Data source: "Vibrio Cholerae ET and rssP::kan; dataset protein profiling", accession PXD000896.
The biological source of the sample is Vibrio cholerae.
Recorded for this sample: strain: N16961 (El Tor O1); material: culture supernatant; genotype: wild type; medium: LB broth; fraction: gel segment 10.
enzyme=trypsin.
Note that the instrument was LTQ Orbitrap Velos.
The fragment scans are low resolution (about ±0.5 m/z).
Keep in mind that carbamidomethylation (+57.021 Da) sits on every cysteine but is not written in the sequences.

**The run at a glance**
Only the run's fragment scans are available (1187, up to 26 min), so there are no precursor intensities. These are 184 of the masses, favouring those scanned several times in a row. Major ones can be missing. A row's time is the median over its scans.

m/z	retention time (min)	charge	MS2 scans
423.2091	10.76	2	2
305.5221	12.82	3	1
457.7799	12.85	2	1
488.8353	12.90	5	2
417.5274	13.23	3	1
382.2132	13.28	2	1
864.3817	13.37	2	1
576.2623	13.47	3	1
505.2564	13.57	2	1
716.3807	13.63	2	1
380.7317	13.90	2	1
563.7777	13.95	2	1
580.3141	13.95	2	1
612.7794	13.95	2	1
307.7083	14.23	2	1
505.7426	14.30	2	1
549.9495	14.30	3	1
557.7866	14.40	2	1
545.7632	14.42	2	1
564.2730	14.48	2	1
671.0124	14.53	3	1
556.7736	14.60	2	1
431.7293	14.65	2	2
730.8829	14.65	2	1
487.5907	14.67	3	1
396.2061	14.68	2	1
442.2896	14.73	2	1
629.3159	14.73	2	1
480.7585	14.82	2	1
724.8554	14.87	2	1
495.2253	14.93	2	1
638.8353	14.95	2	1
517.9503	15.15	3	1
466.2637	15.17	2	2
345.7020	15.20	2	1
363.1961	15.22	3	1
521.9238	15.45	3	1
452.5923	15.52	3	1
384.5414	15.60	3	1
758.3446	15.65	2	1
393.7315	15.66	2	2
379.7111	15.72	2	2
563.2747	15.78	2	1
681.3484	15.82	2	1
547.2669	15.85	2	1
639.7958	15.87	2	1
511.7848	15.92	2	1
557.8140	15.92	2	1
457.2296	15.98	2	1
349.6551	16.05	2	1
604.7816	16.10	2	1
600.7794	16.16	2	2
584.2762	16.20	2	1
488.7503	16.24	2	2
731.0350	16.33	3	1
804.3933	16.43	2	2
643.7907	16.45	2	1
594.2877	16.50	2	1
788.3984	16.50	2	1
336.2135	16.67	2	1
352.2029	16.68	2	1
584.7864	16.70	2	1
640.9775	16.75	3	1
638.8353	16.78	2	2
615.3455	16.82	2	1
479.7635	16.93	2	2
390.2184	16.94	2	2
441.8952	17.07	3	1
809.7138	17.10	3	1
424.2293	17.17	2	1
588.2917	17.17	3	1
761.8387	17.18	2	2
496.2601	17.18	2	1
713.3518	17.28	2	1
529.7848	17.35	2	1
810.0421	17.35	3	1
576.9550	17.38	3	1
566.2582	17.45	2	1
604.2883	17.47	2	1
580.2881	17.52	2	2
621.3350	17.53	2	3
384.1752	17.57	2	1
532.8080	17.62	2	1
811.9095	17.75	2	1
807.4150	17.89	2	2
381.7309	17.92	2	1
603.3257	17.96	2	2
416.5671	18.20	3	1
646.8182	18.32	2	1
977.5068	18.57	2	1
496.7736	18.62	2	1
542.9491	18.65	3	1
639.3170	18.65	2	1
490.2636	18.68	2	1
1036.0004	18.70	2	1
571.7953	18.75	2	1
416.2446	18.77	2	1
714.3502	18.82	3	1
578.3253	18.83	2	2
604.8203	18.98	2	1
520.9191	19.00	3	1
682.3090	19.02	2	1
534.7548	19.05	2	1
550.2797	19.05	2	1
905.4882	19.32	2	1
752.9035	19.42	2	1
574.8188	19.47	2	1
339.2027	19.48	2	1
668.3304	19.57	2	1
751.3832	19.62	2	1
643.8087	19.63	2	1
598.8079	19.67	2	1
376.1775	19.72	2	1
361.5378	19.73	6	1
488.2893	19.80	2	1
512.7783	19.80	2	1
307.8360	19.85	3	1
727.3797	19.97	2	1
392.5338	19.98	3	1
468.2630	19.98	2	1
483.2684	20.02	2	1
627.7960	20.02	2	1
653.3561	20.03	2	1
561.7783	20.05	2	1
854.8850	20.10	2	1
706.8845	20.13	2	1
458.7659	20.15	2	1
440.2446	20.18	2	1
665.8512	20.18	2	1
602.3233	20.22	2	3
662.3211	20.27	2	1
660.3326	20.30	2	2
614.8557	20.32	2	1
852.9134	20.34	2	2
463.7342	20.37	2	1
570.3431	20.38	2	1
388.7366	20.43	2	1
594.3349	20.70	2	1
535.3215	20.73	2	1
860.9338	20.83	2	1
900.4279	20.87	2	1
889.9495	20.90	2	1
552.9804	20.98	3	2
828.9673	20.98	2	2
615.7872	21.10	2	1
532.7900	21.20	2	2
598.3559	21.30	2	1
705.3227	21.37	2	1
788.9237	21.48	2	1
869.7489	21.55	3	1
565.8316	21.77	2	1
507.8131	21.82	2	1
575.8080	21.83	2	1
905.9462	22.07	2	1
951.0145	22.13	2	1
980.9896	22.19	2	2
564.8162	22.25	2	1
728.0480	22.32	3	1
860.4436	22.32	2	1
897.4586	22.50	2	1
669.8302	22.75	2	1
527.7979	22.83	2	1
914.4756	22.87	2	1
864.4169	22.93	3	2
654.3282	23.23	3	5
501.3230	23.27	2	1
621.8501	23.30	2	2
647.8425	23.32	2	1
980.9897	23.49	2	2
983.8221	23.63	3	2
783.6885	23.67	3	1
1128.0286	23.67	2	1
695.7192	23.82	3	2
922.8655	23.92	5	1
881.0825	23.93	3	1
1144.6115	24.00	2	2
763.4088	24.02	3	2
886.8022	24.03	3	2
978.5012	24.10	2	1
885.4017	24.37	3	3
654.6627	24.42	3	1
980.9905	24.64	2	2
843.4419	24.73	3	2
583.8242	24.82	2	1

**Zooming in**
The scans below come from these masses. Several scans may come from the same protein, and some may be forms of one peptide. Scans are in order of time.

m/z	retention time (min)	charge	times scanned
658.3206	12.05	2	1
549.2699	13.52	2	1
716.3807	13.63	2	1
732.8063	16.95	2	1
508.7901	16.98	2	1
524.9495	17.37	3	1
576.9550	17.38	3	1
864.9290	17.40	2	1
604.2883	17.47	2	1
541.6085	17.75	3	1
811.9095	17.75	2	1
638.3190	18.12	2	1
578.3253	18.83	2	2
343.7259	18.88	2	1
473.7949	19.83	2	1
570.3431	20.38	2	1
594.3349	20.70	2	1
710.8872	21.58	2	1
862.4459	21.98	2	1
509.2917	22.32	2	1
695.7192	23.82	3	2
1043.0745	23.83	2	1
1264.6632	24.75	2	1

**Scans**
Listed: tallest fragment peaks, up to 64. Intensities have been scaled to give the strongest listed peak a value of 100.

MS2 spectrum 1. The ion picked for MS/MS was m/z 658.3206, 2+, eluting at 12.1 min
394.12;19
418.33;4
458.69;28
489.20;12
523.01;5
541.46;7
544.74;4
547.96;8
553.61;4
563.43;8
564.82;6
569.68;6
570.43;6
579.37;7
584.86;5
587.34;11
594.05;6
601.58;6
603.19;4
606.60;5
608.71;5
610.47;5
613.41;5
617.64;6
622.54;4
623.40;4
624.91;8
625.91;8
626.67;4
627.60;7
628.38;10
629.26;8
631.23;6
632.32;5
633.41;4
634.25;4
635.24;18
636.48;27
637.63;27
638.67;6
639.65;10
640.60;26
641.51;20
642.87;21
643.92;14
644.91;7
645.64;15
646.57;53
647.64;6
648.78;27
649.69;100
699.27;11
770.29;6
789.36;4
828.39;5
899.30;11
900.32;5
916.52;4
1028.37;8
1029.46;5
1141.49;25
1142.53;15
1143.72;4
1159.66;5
Marked peaks: y3 +NER at 418.33 | y4 +A at 489.20 | y7(2+) +AAR at 394.12 | y8 +E at 916.52 | y8(2+) at 458.69 | y10(2+) +QE at 587.34 | b11 at 1141.49 | y5-17 at 628.38 | y6-17 at 699.27 | y7-17 at 770.29 | y9-17 at 1028.37 | p-18(2+) at 649.69 | y9-17+i at 1029.46 | b11+i at 1142.53
Peptide matches:
* AAQEEAARANER [very high]

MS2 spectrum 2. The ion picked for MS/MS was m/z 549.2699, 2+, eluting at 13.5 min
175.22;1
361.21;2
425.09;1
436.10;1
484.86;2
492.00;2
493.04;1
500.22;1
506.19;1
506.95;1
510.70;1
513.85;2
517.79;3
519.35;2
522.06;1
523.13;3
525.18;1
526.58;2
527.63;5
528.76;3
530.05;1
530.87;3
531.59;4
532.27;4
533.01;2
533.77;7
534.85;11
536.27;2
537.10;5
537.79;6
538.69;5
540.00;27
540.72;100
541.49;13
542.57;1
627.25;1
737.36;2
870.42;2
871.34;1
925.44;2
Marked peaks: y7 at 870.42 | y4-17 at 523.13 | y7+i at 871.34
Peptide matches:
* QVNESDIHR [very high]

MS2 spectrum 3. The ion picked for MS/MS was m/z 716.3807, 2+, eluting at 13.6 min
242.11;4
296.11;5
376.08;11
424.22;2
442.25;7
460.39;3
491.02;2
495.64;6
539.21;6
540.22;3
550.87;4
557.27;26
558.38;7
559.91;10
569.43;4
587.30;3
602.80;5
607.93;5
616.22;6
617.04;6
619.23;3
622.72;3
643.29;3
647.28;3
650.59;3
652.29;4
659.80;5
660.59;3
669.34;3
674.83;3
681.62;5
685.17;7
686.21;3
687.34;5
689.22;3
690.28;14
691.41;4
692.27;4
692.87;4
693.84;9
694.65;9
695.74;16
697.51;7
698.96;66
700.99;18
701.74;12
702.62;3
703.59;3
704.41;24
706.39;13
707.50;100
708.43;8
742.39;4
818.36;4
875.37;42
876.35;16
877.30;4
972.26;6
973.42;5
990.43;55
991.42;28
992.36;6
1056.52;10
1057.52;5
Marked peaks: y3 +NSR at 376.08 | y5 +QD at 619.23 | y6 +A at 690.28 | y7 +K at 818.36 | y8 +G at 875.37 | y9 +D at 990.43 | y9(2+) at 495.64 | y10(2+) +K at 559.91 | y12(2+) +SL at 659.80 | b4 at 442.25 | b5 +D at 557.27 | b7 +GK at 742.39 | b10 +AQD at 1056.52 | b3-18 at 296.11 | b4-18 at 424.22 | b5-18 at 539.21 | p-18(2+) at 707.50 | b5+i at 558.38 | y6+i at 691.41 | y8+i at 876.35 | y9+i at 991.42 | b10+i at 1057.52
Peptide matches:
* LSLKDGKAQDNSR [very high]

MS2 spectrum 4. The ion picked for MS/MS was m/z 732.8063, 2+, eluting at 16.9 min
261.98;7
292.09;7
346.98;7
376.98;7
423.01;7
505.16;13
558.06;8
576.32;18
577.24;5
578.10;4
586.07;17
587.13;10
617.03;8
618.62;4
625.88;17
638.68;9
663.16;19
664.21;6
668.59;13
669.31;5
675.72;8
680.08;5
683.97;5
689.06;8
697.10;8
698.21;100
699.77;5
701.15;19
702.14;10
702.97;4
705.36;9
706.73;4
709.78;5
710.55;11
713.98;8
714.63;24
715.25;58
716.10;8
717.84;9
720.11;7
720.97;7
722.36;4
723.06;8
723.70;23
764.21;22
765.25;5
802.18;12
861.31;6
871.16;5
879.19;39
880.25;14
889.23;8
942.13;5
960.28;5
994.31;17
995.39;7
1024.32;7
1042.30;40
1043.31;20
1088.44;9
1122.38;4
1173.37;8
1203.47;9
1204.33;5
Marked peaks: y2 +SR at 261.98 | y3 +D at 376.98 | y4 +Q at 505.16 | y5 +A at 576.32 | y6 +S at 663.16 | y7 +T at 764.21 | y8 +D at 879.19 | y9 +Y at 1042.30 | y10 +M at 1173.37 | y11(2+) +Y at 668.59 | y12(2+) +G at 697.10 | b3 +AGY at 292.09 | b4 +M at 423.01 | b5 +Y at 586.07 | b6 +D at 701.15 | b7 +T at 802.18 | b8 +S at 889.23 | b9 +A at 960.28 | b10 +Q at 1088.44 | b11 +D at 1203.47 | y9-18 at 1024.32 | b8-18 at 871.16 | p-18(2+) at 723.70 | y5+i at 577.24 | y6+i at 664.21 | b6+i at 702.14 | y7+i at 765.25 | y8+i at 880.25 | y9+i at 1043.31 | b11+i at 1204.33
Peptide matches:
* AGYMYDTSAQDSR [very high]

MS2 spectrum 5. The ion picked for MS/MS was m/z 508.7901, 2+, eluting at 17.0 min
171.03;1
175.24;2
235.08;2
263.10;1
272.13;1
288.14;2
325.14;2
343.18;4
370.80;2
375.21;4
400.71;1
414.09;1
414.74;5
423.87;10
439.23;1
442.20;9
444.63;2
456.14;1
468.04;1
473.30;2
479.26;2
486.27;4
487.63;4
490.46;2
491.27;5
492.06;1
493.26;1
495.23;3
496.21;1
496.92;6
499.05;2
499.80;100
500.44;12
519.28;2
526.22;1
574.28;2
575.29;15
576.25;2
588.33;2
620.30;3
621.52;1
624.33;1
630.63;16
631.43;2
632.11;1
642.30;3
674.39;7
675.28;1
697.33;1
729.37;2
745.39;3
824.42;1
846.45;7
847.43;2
Marked peaks: y2 +IR at 288.14 | y3 +S at 375.21 | y5 +AE at 575.29 | y6 +V at 674.39 | y7 +A at 745.39 | y8 +T at 846.45 | y8(2+) at 423.87 | b4 at 343.18 | b5 +V at 442.20 | b7 +AE at 642.30 | y4-18 at 486.27 | y8-18(2+) at 414.74 | b4-18 at 325.14 | b6-18 at 495.23 | p-18(2+) at 499.80 | b6-18+i at 496.21 | y5+i at 576.25 | y6+i at 675.28 | y8+i at 847.43
Peptide matches:
* VATAVAESIR [very high]

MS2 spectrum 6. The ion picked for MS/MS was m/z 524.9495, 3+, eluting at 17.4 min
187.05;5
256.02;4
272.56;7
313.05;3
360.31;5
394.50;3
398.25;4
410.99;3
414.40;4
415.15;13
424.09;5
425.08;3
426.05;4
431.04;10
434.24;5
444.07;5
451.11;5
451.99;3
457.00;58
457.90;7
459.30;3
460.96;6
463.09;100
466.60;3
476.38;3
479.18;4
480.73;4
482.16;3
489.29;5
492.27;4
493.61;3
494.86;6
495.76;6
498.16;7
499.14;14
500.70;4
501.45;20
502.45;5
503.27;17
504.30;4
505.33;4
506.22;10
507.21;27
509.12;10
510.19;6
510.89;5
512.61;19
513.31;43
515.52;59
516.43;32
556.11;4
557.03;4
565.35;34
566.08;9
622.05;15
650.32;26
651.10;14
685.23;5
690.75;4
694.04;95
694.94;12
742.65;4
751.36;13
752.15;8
Marked peaks: y3 +GKR at 360.31 | y4 +A at 431.04 | y10(2+) at 565.35 | y11(2+) +I at 622.05 | y11(3+) at 415.15 | y12(2+) +G at 650.32 | y13(2+) +S at 694.04 | y13(3+) at 463.09 | y14(2+) +D at 751.36 | b2 +AD at 187.05 | b10(2+) at 515.52 | b10-18(2+) at 506.22
Peptide matches:
* ADSGIENVKDLAGKR [very high]

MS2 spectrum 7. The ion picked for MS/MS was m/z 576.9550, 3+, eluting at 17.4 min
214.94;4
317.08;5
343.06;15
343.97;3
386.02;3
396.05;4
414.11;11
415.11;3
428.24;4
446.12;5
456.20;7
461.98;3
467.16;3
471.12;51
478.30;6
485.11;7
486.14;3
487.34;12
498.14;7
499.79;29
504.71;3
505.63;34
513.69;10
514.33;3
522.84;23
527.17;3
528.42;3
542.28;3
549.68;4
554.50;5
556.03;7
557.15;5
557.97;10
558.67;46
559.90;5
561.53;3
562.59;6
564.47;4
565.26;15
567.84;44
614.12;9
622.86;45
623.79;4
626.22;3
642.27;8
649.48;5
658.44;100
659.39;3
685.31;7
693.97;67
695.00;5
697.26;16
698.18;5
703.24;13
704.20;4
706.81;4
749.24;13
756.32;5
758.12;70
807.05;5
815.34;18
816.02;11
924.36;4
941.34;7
Marked peaks: y3 +AAR at 317.08 | y4 +E at 446.12 | y6 +QE at 703.24 | y9(2+) +KAA at 487.34 | y10(2+) +A at 522.84 | y11(2+) +A at 558.67 | y12(2+) +E at 622.86 | y13(2+) +A at 658.44 | y14(2+) +A at 693.97 | y15(2+) +Q at 758.12 | y15(3+) at 505.63 | y16(2+) +D at 815.34 | b2 +VD at 214.94 | b3 +Q at 343.06 | b4 +A at 414.11 | b5 +A at 485.11 | b6 +E at 614.12 | b13(2+) at 642.27 | b14(2+) +E at 706.81 | b5-18 at 467.16 | b11(2+) or y10-18(2+) at 513.69 | y15-17(2+) or y15-18(2+) at 749.24 | b4+i at 415.11 | y6+i at 704.20
Peptide matches:
* VDQAAEAAKAAQEEAAR [very high]

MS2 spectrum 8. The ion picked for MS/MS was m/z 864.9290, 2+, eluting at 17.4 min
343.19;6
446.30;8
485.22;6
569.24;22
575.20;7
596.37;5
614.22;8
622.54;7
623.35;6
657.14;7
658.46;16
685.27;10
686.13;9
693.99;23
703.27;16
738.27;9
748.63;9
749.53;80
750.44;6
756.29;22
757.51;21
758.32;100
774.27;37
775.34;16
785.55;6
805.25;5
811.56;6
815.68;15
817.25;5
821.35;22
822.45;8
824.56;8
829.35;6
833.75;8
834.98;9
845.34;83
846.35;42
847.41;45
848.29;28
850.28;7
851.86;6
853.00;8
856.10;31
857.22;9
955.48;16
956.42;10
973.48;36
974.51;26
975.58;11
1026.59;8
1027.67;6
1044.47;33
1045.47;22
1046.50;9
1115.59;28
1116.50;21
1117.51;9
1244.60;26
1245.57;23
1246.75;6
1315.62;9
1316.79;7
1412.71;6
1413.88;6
Same neutral mass as scan 7, at another charge and at about the same time. Shared peaks include scan 7's b5, b6, y4, y6, y13(2+), y14(2+), y15(2+) and y16(2+).
Marked peaks: y4 at 446.30 | y5 +E at 575.20 | y6 +Q at 703.27 | y7 +A at 774.27 | y8 +A at 845.34 | y9 +K at 973.48 | y10 +A at 1044.47 | y11 +A at 1115.59 | y12 +E at 1244.60 | y13 +A at 1315.62 | y13(2+) at 658.46 | y14(2+) +A at 693.99 | y15(2+) +Q at 758.32 | y16(2+) +D at 815.68 | b3 +VDQ at 343.19 | b5 +AA at 485.22 | b6 +E at 614.22 | b7 +A at 685.27 | b8 +A at 756.29 | b10 +KA at 955.48 | b14 at 1412.71 | b8-18 at 738.27 | a7 at 657.14 | p-18(2+) at 856.10 | y7+i at 775.34 | y8+i at 846.35 | y9+i at 974.51 | y10+i at 1045.47 | y11+i at 1116.50 | y12+i at 1245.57 | y13+i at 1316.79 | b14+i at 1413.88
Peptide matches:
* VDQAAEAAKAAQEEAAR [very high]

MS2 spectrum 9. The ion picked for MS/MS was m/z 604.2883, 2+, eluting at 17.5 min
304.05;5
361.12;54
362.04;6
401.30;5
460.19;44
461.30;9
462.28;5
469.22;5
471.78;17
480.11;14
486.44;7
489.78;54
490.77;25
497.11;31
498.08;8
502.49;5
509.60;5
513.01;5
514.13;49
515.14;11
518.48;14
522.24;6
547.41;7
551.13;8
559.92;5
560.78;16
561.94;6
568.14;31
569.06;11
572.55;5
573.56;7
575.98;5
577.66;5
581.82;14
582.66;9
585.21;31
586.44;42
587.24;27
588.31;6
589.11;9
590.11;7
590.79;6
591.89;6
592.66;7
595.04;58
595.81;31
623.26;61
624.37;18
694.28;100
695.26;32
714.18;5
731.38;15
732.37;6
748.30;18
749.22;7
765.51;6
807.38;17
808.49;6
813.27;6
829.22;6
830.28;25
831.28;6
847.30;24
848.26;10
Marked peaks: y2 +ER at 304.05 | y3 +G at 361.12 | y4 +V at 460.19 | y5 +Y at 623.26 | y6 +A at 694.28 | y7 +L at 807.38 | y9(2+) +NN at 518.48 | b5 at 514.13 | b6 +A at 585.21 | b7 +Y at 748.30 | b8 +V at 847.30 | b5-17 at 497.11 | b6-17 at 568.14 | b8-17 at 830.28 | p-18(2+) at 595.04 | y3+i at 362.04 | b5-17+i at 498.08 | b5+i at 515.14 | b6-17+i at 569.06 | y5+i at 624.37 | y6+i at 695.26 | b7+i at 749.22 | y7+i at 808.49 | b8-17+i at 831.28 | b8+i at 848.26
Peptide matches:
* GDNNLAYVGER [very high]

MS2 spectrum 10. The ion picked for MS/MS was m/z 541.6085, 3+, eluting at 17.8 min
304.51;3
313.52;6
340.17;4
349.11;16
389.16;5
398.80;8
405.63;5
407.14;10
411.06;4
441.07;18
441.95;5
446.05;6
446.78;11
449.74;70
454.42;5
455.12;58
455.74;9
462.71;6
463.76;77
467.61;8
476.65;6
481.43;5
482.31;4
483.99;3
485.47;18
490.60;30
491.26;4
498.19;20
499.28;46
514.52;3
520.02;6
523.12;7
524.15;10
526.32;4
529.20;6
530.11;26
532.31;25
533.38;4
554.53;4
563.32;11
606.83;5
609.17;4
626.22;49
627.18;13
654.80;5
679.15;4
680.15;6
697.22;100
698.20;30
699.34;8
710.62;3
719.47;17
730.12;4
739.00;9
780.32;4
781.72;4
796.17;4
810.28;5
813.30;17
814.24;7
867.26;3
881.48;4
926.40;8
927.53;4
Marked peaks: y4 at 498.19 | y5 +Q at 626.22 | y6 +A at 697.22 | y6(2+) at 349.11 | y7 +I at 810.28 | y7(2+) at 405.63 | y8(2+) +N at 462.71 | y11(2+) +RID at 654.80 | y12(2+) +E at 719.47 | b7 at 813.30 | b7(2+) at 407.14 | b8 +I at 926.40 | b8(2+) at 463.76 | b9(2+) +A at 499.28 | b10(2+) +Q at 563.32 | b11(2+) +S at 606.83 | b13(2+) +YT at 739.00 | b8-18(2+) or b8-17(2+) at 455.12 | y5+i at 627.18 | y6+i at 698.20 | b7+i at 814.24 | b8+i at 927.53
Peptide matches:
* ANERIDNIAQSYTK [very high]

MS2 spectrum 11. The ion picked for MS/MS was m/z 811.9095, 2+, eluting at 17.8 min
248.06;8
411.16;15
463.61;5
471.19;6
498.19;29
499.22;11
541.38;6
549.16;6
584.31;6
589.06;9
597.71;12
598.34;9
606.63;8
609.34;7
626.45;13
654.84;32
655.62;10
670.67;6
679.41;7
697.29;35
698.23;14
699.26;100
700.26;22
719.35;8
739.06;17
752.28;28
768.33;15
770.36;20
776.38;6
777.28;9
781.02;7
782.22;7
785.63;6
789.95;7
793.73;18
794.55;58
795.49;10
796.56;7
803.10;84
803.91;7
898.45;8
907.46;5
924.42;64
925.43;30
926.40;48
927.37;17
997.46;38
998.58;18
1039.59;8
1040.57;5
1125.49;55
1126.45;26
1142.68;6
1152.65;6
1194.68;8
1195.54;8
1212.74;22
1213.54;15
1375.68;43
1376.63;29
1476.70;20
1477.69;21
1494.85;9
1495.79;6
Same neutral mass as scan 10, at another charge and at about the same time. Shared peaks include that scan's b8, b13(2+), y4, y5, y6, y11(2+) and y12(2+).
Marked peaks: y2 +TK at 248.06 | y3 +Y at 411.16 | y4 +S at 498.19 | y5 +Q at 626.45 | y6 +A at 697.29 | y8 +NI at 924.42 | y9 +D at 1039.59 | y10 +I at 1152.65 | y11(2+) +R at 654.84 | y12(2+) +E at 719.35 | y13(2+) +N at 776.38 | b4 at 471.19 | b5 +I at 584.31 | b6 +D at 699.26 | b8 +NI at 926.40 | b9 +A at 997.46 | b10 +Q at 1125.49 | b12 +SY at 1375.68 | b13 +T at 1476.70 | b13(2+) at 739.06 | y5-17 at 609.34 | y8-17 at 907.46 | b11-17 at 1195.54 | a8 at 898.45 | p-18(2+) at 803.10 | y4+i at 499.22 | y6+i at 698.23 | b6+i at 700.26 | y8+i at 925.43 | b8+i at 927.37 | b9+i at 998.58 | y9+i at 1040.57 | b10+i at 1126.45 | b12+i at 1376.63 | b13+i at 1477.69
Peptide matches:
* ANERIDNIAQSYTK [very high]

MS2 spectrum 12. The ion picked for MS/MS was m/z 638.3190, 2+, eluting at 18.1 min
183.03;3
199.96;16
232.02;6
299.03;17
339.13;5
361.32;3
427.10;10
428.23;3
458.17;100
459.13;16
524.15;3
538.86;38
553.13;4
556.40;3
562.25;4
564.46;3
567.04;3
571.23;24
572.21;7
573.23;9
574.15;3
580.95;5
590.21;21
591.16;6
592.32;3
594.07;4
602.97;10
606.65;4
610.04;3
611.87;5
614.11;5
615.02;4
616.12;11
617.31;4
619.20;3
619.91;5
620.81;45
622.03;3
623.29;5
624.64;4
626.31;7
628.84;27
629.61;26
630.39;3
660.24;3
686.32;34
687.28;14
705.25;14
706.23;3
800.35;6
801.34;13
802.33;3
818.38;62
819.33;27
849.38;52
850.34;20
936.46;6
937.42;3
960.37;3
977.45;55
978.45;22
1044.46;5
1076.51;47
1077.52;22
Marked peaks: y2 +GR at 232.02 | y4 +PE at 458.17 | y5 +L at 571.23 | y6 +D at 686.32 | y7 +Y at 849.38 | y8 +Q at 977.45 | y9 +V at 1076.51 | y9(2+) at 538.86 | y10(2+) +Q at 602.97 | b2 +AQ at 199.96 | b3 +V at 299.03 | b4 +Q at 427.10 | b5 +Y at 590.21 | b6 +D at 705.25 | b7 +L at 818.38 | b9 +PE at 1044.46 | y8-17 at 960.37 | b2-17 at 183.03 | b5-17 at 573.23 | b7-18 at 800.35 | b7-17 at 801.34 | a5 at 562.25 | b4+i at 428.23 | y4+i at 459.13 | b5-17+i at 574.15 | b5+i at 591.16 | b6+i at 706.23 | b7-17+i at 802.33 | b7+i at 819.33 | y7+i at 850.34 | y8+i at 978.45 | y9+i at 1077.52
Peptide matches:
* AQVQYDLPEGR [very high]

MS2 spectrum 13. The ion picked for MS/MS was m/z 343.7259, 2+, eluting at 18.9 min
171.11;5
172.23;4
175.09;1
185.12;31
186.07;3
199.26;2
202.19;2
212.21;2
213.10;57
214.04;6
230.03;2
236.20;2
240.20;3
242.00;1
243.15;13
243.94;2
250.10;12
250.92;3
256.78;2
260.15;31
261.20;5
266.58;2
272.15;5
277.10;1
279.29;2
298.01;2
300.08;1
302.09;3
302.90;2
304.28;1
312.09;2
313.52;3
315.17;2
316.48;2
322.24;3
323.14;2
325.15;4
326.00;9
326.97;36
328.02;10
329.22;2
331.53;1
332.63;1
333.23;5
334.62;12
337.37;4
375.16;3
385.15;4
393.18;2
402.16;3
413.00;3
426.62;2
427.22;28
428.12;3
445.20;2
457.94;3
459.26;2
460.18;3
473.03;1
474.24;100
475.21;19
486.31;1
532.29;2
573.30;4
Marked peaks: none
Peptide matches: no reliable match

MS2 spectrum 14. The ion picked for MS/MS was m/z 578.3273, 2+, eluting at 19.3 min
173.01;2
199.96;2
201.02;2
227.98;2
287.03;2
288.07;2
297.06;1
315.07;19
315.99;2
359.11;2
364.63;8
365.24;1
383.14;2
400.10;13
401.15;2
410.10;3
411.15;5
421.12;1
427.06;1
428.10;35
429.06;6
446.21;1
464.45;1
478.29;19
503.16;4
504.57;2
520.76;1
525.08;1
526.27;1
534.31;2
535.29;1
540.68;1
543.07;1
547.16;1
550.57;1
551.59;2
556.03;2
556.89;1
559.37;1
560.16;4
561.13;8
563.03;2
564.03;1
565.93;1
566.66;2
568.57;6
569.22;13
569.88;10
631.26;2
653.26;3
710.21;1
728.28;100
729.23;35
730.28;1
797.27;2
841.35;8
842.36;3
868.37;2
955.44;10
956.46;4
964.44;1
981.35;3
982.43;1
Marked peaks: y2 +IR at 288.07 | y3 +A at 359.11 | y5 +GS at 503.16 | y7 +PQ at 728.28 | y7(2+) at 364.63 | y8 +L at 841.35 | y9 +N at 955.44 | y9(2+) at 478.29 | b2 +SL at 201.02 | b3 +N at 315.07 | b4 +L at 428.10 | b6 +PQ at 653.26 | b10 at 981.35 | b4-18 at 410.10 | b4-17 at 411.15 | a4 at 400.10 | p-18(2+) at 569.22 | y7+i at 729.23 | y8+i at 842.36 | y9+i at 956.46 | b10+i at 982.43
Peptide matches:
* SLNLPQGSAIR [very high]

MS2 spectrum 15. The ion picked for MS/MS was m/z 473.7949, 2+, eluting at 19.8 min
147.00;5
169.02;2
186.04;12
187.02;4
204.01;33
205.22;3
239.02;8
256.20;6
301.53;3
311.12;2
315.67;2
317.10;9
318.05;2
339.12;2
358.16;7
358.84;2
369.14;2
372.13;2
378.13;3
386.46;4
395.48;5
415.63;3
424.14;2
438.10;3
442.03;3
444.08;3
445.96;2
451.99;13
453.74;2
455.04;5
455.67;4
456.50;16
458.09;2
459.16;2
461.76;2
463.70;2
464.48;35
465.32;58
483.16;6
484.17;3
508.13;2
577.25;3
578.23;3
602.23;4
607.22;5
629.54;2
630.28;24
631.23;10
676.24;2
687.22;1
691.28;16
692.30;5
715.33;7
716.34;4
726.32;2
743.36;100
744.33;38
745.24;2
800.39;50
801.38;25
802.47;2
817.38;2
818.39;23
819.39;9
Marked peaks: y1 +K at 147.00 | y2 +G at 204.01 | y3 +L at 317.10 | y6 +LNF at 691.28 | y7(2+) +R at 424.14 | b2 +VR at 256.20 | b3 +L at 369.14 | b4 +N at 483.16 | b5 +F at 630.28 | b6 +L at 743.36 | b7 +G at 800.39 | y2-18 at 186.04 | b2-17 at 239.02 | b6-17 at 726.32 | a5 at 602.23 | a6 at 715.33 | p-18(2+) at 464.48 | b5+i at 631.23 | y6+i at 692.30 | b6+i at 744.33 | b7+i at 801.38
Peptide matches:
* VRLNFLGK [very high]

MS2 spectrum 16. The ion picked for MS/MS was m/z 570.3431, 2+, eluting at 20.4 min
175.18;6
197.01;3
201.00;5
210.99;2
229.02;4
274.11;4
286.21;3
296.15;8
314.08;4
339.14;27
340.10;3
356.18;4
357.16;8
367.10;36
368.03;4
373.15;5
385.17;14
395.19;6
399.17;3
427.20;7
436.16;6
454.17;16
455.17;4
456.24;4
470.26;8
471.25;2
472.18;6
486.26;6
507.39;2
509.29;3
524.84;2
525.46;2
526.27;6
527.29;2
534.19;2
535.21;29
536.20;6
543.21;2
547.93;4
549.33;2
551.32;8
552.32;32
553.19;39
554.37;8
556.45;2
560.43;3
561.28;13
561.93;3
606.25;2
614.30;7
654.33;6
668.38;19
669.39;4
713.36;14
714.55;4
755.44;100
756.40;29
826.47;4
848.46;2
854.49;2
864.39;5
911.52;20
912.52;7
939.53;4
Marked peaks: y1 +R at 175.18 | y2 +V at 274.11 | y3 +V at 373.15 | y7 at 755.44 | y8 +V at 854.49 | y9 +G at 911.52 | y9(2+) at 456.24 | b2 +EV at 229.02 | b3 +G at 286.21 | b4 +V at 385.17 | b5 +S at 472.18 | y3-17 at 356.18 | y5-18 at 551.32 | y5-17 at 552.32 | b2-18 at 210.99 | b4-18 at 367.10 | b5-18 at 454.17 | b6-18 at 553.19 | b9-18 at 848.46 | a2 at 201.00 | a4 at 357.16 | y6 or b7 at 668.38 | p-18(2+) at 561.28 | b4-18+i at 368.03 | b5-18+i at 455.17 | b6-18+i at 554.37 | y7+i at 756.40 | y9+i at 912.52
Peptide matches:
* EVGVSVPVVVR [very high]

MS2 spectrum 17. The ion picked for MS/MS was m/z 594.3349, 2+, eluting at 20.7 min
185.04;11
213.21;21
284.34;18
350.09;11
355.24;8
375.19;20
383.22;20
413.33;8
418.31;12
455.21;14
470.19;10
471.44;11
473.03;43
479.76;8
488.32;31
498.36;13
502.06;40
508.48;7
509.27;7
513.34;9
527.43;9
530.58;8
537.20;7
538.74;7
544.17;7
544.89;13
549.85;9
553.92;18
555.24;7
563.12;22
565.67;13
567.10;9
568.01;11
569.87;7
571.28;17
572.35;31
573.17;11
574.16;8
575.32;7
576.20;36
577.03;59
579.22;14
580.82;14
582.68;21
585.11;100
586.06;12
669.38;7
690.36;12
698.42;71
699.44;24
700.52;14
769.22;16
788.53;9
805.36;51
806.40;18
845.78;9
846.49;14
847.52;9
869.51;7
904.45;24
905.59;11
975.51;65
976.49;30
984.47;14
Marked peaks: y3 +SIR at 375.19 | y4 +I at 488.32 | y6 +DS at 690.36 | y7 +D at 805.36 | y8 +V at 904.45 | y9 +A at 975.51 | y10(2+) +L at 544.89 | b2 +VL at 213.21 | b4 +AV at 383.22 | b5 +D at 498.36 | a4 at 355.24 | p-18(2+) at 585.11 | y7+i at 806.40 | y8+i at 905.59 | y9+i at 976.49
Peptide matches:
* VLAVDDSISIR [very high]

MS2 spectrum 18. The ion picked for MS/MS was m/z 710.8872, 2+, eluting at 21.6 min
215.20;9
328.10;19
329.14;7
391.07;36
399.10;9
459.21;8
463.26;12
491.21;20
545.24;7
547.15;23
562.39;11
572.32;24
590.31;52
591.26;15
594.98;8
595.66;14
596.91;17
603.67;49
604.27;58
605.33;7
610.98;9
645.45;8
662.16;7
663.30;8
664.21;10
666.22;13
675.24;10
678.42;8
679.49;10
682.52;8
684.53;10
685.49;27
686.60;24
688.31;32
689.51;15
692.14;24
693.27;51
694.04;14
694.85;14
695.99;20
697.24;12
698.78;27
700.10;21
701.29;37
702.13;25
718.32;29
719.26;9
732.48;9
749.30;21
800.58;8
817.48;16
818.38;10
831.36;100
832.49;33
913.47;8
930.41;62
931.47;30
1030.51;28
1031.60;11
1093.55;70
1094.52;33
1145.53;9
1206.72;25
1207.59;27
Marked peaks: y3 +DEK at 391.07 | y5 +GV at 547.15 | y6 +G at 604.27 | y7 +N at 718.32 | y8 +I at 831.36 | y9 +V at 930.41 | y10 +Y at 1093.55 | y11 +L at 1206.72 | y11(2+) at 603.67 | b2 +TL at 215.20 | b3 +L at 328.10 | b4 +Y at 491.21 | b5 +V at 590.31 | b7 +IN at 817.48 | b10 +GGV at 1030.51 | b11 +D at 1145.53 | y11-18(2+) at 594.98 | b5-18 at 572.32 | b7-17 at 800.58 | b9-18 at 913.47 | a4 at 463.26 | a5 at 562.39 | b5+i at 591.26 | y6+i at 605.33 | y7+i at 719.26 | b7+i at 818.38 | y8+i at 832.49 | b10+i at 1031.60 | y10+i at 1094.52
Peptide matches:
* TLLYVINGGVDEK [very high]

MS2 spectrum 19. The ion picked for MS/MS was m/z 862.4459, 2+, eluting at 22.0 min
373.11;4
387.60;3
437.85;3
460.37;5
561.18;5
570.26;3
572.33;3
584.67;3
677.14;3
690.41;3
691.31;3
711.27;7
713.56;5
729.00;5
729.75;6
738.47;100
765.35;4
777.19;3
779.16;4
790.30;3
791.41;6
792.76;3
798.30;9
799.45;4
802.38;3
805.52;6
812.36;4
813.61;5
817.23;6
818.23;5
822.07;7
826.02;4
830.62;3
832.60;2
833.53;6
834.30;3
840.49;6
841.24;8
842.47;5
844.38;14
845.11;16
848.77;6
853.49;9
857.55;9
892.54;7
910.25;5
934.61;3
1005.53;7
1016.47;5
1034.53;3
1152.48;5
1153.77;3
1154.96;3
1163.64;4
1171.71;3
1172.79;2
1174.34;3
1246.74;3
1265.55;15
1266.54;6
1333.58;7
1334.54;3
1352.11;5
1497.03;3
Marked peaks: y4 at 460.37 | y6 +ET at 690.41 | y7 +T at 791.41 | y8 +T at 892.54 | y9 +L at 1005.53 | y10 +M[Oxidation] at 1152.48 | y11 +L at 1265.55 | y13(2+) +PI at 738.47 | b5 at 572.33 | b7 +M[Oxidation]L at 832.60 | b9 +TT at 1034.53 | b10 +E at 1163.64 | b9-18 at 1016.47 | b11-18 at 1246.74 | p-18(2+) at 853.49 | y11+i at 1266.54
Peptide matches:
* FTPILM[Oxidation]LTTETSPEK [very high]

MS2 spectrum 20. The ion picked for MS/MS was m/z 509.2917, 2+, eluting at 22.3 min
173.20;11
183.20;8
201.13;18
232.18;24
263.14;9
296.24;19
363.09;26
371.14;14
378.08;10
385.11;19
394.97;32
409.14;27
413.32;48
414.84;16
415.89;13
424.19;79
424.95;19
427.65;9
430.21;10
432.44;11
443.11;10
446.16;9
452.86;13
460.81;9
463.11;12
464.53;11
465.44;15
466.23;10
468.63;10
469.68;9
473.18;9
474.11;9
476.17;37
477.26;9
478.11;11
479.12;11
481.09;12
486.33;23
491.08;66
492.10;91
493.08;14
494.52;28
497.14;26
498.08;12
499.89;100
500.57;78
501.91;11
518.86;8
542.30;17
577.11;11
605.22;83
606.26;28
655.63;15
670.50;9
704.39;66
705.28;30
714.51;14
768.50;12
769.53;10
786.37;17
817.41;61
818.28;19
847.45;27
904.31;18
Marked peaks: y2 +GR at 232.18 | y3 +M at 363.09 | y4 +I at 476.17 | y5 +E at 605.22 | y6 +V at 704.39 | y7 +I at 817.41 | y8 +S at 904.31 | y8(2+) at 452.86 | b2 +IS at 201.13 | b4 +IV at 413.32 | b5 +E at 542.30 | b7 +IM at 786.37 | b2-18 at 183.20 | b3-18 at 296.24 | b7-18 at 768.50 | a2 at 173.20 | p-18(2+) at 499.89 | y4+i at 477.26 | y5+i at 606.26 | y6+i at 705.28 | y7+i at 818.28
Peptide matches:
* ISIVEIMGR [very high]

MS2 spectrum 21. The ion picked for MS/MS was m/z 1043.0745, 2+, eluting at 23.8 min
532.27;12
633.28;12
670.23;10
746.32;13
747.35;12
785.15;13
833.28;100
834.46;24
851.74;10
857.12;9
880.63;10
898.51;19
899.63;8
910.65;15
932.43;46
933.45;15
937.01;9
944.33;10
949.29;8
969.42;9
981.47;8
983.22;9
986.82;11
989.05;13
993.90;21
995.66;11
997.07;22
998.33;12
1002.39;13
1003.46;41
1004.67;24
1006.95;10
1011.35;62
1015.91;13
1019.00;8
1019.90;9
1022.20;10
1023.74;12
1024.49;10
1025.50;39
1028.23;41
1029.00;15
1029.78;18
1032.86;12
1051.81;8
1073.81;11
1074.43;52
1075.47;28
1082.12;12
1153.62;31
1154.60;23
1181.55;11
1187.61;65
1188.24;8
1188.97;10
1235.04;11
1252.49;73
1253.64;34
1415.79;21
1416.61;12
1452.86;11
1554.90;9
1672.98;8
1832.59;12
Marked peaks: y5 at 532.27 | y6 +T at 633.28 | y7 +L at 746.32 | y8 +S at 833.28 | y9 +V at 932.43 | y10 +A at 1003.46 | y11 +A at 1074.43 | y12 +I at 1187.61 | y14 +DI at 1415.79 | y17 +SGL at 1672.98 | y19(2+) +AE at 937.01 | b7 at 670.23 | b8 +D at 785.15 | b9 +I at 898.51 | b10 +I at 1011.35 | b12 +AA at 1153.62 | b13 +V at 1252.49 | b15 +SL at 1452.86 | y8+i at 834.46 | b9+i at 899.63 | y9+i at 933.45 | y11+i at 1075.47 | b12+i at 1154.60 | b13+i at 1253.64 | y14+i at 1416.61
Peptide matches:
* VLAESGLDIIAAVSLTDAAQK [very high]

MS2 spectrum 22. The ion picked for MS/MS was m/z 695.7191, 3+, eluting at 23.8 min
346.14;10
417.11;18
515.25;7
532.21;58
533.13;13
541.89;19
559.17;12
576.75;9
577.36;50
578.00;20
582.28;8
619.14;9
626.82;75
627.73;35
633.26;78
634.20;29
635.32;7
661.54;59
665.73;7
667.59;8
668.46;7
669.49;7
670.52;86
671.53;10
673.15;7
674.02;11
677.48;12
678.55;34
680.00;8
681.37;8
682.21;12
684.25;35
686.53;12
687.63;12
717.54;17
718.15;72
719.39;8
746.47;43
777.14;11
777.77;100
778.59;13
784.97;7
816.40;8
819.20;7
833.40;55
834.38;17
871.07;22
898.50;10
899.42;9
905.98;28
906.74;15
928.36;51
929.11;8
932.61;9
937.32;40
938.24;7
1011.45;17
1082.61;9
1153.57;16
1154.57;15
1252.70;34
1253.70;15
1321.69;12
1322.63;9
The same neutral mass as scan 21, in a different charge state and at about the same time. Recurring here: that scan's b12, b13, y5, y6, y7, y8, y9 and y19(2+).
Marked peaks: y3 +AQK at 346.14 | y4 +A at 417.11 | y5 +D at 532.21 | y6 +T at 633.26 | y7 +L at 746.47 | y8 +S at 833.40 | y9 +V at 932.61 | y19(2+) at 937.32 | b9 at 898.50 | b10 +I at 1011.45 | b11 +A at 1082.61 | b11(2+) at 541.89 | b12 +A at 1153.57 | b12(2+) at 577.36 | b13 +V at 1252.70 | b13(2+) at 626.82 | b16(2+) +SLT at 777.77 | b19(2+) +DAA at 905.98 | y5-17 at 515.25 | y8-17 at 816.40 | b14-18 at 1321.69 | b14-18(2+) at 661.54 | b15-18(2+) at 718.15 | b14(2+) or b7 at 670.52 | y5+i at 533.13 | y6+i at 634.20 | y8+i at 834.38 | b13+i at 1253.70 | b14-18+i at 1322.63
Peptide matches:
* VLAESGLDIIAAVSLTDAAQK [very high]

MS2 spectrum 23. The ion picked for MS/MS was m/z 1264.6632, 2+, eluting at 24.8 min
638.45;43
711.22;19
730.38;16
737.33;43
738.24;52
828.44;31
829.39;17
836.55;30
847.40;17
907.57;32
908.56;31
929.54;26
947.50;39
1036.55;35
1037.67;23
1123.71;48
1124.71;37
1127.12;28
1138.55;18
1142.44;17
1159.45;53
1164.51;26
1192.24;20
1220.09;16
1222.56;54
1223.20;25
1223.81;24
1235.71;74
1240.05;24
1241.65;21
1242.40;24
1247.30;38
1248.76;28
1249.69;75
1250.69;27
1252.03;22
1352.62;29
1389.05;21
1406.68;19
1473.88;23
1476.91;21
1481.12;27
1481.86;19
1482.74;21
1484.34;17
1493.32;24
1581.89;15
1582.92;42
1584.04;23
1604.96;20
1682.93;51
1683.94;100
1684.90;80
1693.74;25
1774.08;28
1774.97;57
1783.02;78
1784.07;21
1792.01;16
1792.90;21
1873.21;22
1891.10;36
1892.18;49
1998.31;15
Marked peaks: y5 at 638.45 | y6 +V at 737.33 | y7 +V at 836.55 | y8 +A at 907.57 | y9 +E at 1036.55 | y10 +S at 1123.71 | y11 +V at 1222.56 | y14 +TEE at 1581.89 | y15 +T at 1682.93 | b10 at 947.50 | b18 at 1792.01 | b19 +V at 1891.10 | b9-18 at 828.44 | b10-18 at 929.54 | b18-18 at 1774.08 | b9-18+i at 829.39 | y9+i at 1037.67 | y10+i at 1124.71 | b18+i at 1792.90 | b19+i at 1892.18
Peptide matches:
* SFGVAATLVTTEEVSEAVVYNLTK [high]

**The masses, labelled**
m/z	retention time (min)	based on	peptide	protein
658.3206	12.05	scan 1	AAQEEAARANER	lpp
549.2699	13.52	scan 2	QVNESDIHR	Chromosome partitioning protein ParA (A0A5C9Q0Y7)
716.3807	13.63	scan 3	LSLKDGKAQDNSR	ompU
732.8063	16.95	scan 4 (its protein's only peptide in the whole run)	AGYMYDTSAQDSR	Outer membrane protein transport protein (A0A0H6MG79) (rests on one peptide)
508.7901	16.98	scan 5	VATAVAESIR	Chromosome partitioning protein ParA (A0A5C9Q0Y7)
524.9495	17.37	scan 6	ADSGIENVKDLAGKR	TAXI family TRAP transporter solute-binding subunit (A0A0H6LKE4)
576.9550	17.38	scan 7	VDQAAEAAKAAQEEAAR	lpp
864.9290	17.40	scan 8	VDQAAEAAKAAQEEAAR	lpp
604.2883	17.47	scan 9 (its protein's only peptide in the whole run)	GDNNLAYVGER	Arginine ABC transporter periplasmic arginine-binding protein ArtI (A0A0F4FBR0) (rests on one peptide)
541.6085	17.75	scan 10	ANERIDNIAQSYTK	lpp
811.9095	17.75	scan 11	ANERIDNIAQSYTK	lpp
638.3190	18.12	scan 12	AQVQYDLPEGR	Chromosome partitioning protein ParA (A0A5C9Q0Y7)
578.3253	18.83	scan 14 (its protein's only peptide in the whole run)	SLNLPQGSAIR	Peptidase (A0A2V4NIL5) (rests on one peptide)
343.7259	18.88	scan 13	unknown	-
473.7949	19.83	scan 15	VRLNFLGK	ompU
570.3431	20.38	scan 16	EVGVSVPVVVR	sucC
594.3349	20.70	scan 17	VLAVDDSISIR	Response regulator (A0A5C9QIM1)
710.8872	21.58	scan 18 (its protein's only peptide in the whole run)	TLLYVINGGVDEK	pflB (rests on one peptide)
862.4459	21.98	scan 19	FTPILM[Oxidation]LTTETSPEK	Response regulator (A0A5C9QIM1)
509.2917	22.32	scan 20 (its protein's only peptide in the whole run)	ISIVEIMGR	pfkA (rests on one peptide)
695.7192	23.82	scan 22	VLAESGLDIIAAVSLTDAAQK	sucC
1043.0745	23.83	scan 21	VLAESGLDIIAAVSLTDAAQK	sucC
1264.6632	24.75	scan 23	SFGVAATLVTTEEVSEAVVYNLTK	TAXI family TRAP transporter solute-binding subunit (A0A0H6LKE4)

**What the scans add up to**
- Scans 1, 7, 8, 10 and 11: 3 peptides of Major outer membrane lipoprotein Lpp (lpp, Q9KNA6). These scans cover residues 89-119 of its 119 residues.
- Scans 2, 5 and 12: 3 peptides of Chromosome partitioning protein ParA (FXE67_17510, A0A5C9Q0Y7). These scans cover residues 42-71 of its 101 residues.
- Scans 3 and 15: 2 peptides of Outer membrane protein U (ompU, P0C6Q6). These scans cover residues 53-73 of its 341 residues.
- Scans 6 and 23: 2 peptides of TAXI family TRAP transporter solute-binding subunit (D6U24_12840, A0A0H6LKE4). These scans cover residues 133-147 and 257-280 of its 328 residues.
- Scans 16, 21 and 22: 2 peptides of Succinate--CoA ligase [ADP-forming] subunit beta (sucC, Q9KQB5). These scans cover residues 338-348 and 360-380 of its 388 residues.
- Scans 17 and 19: 2 peptides of Response regulator (FXE67_08315, A0A5C9QIM1). These scans cover residues 10-20 and 81-95 of its 125 residues.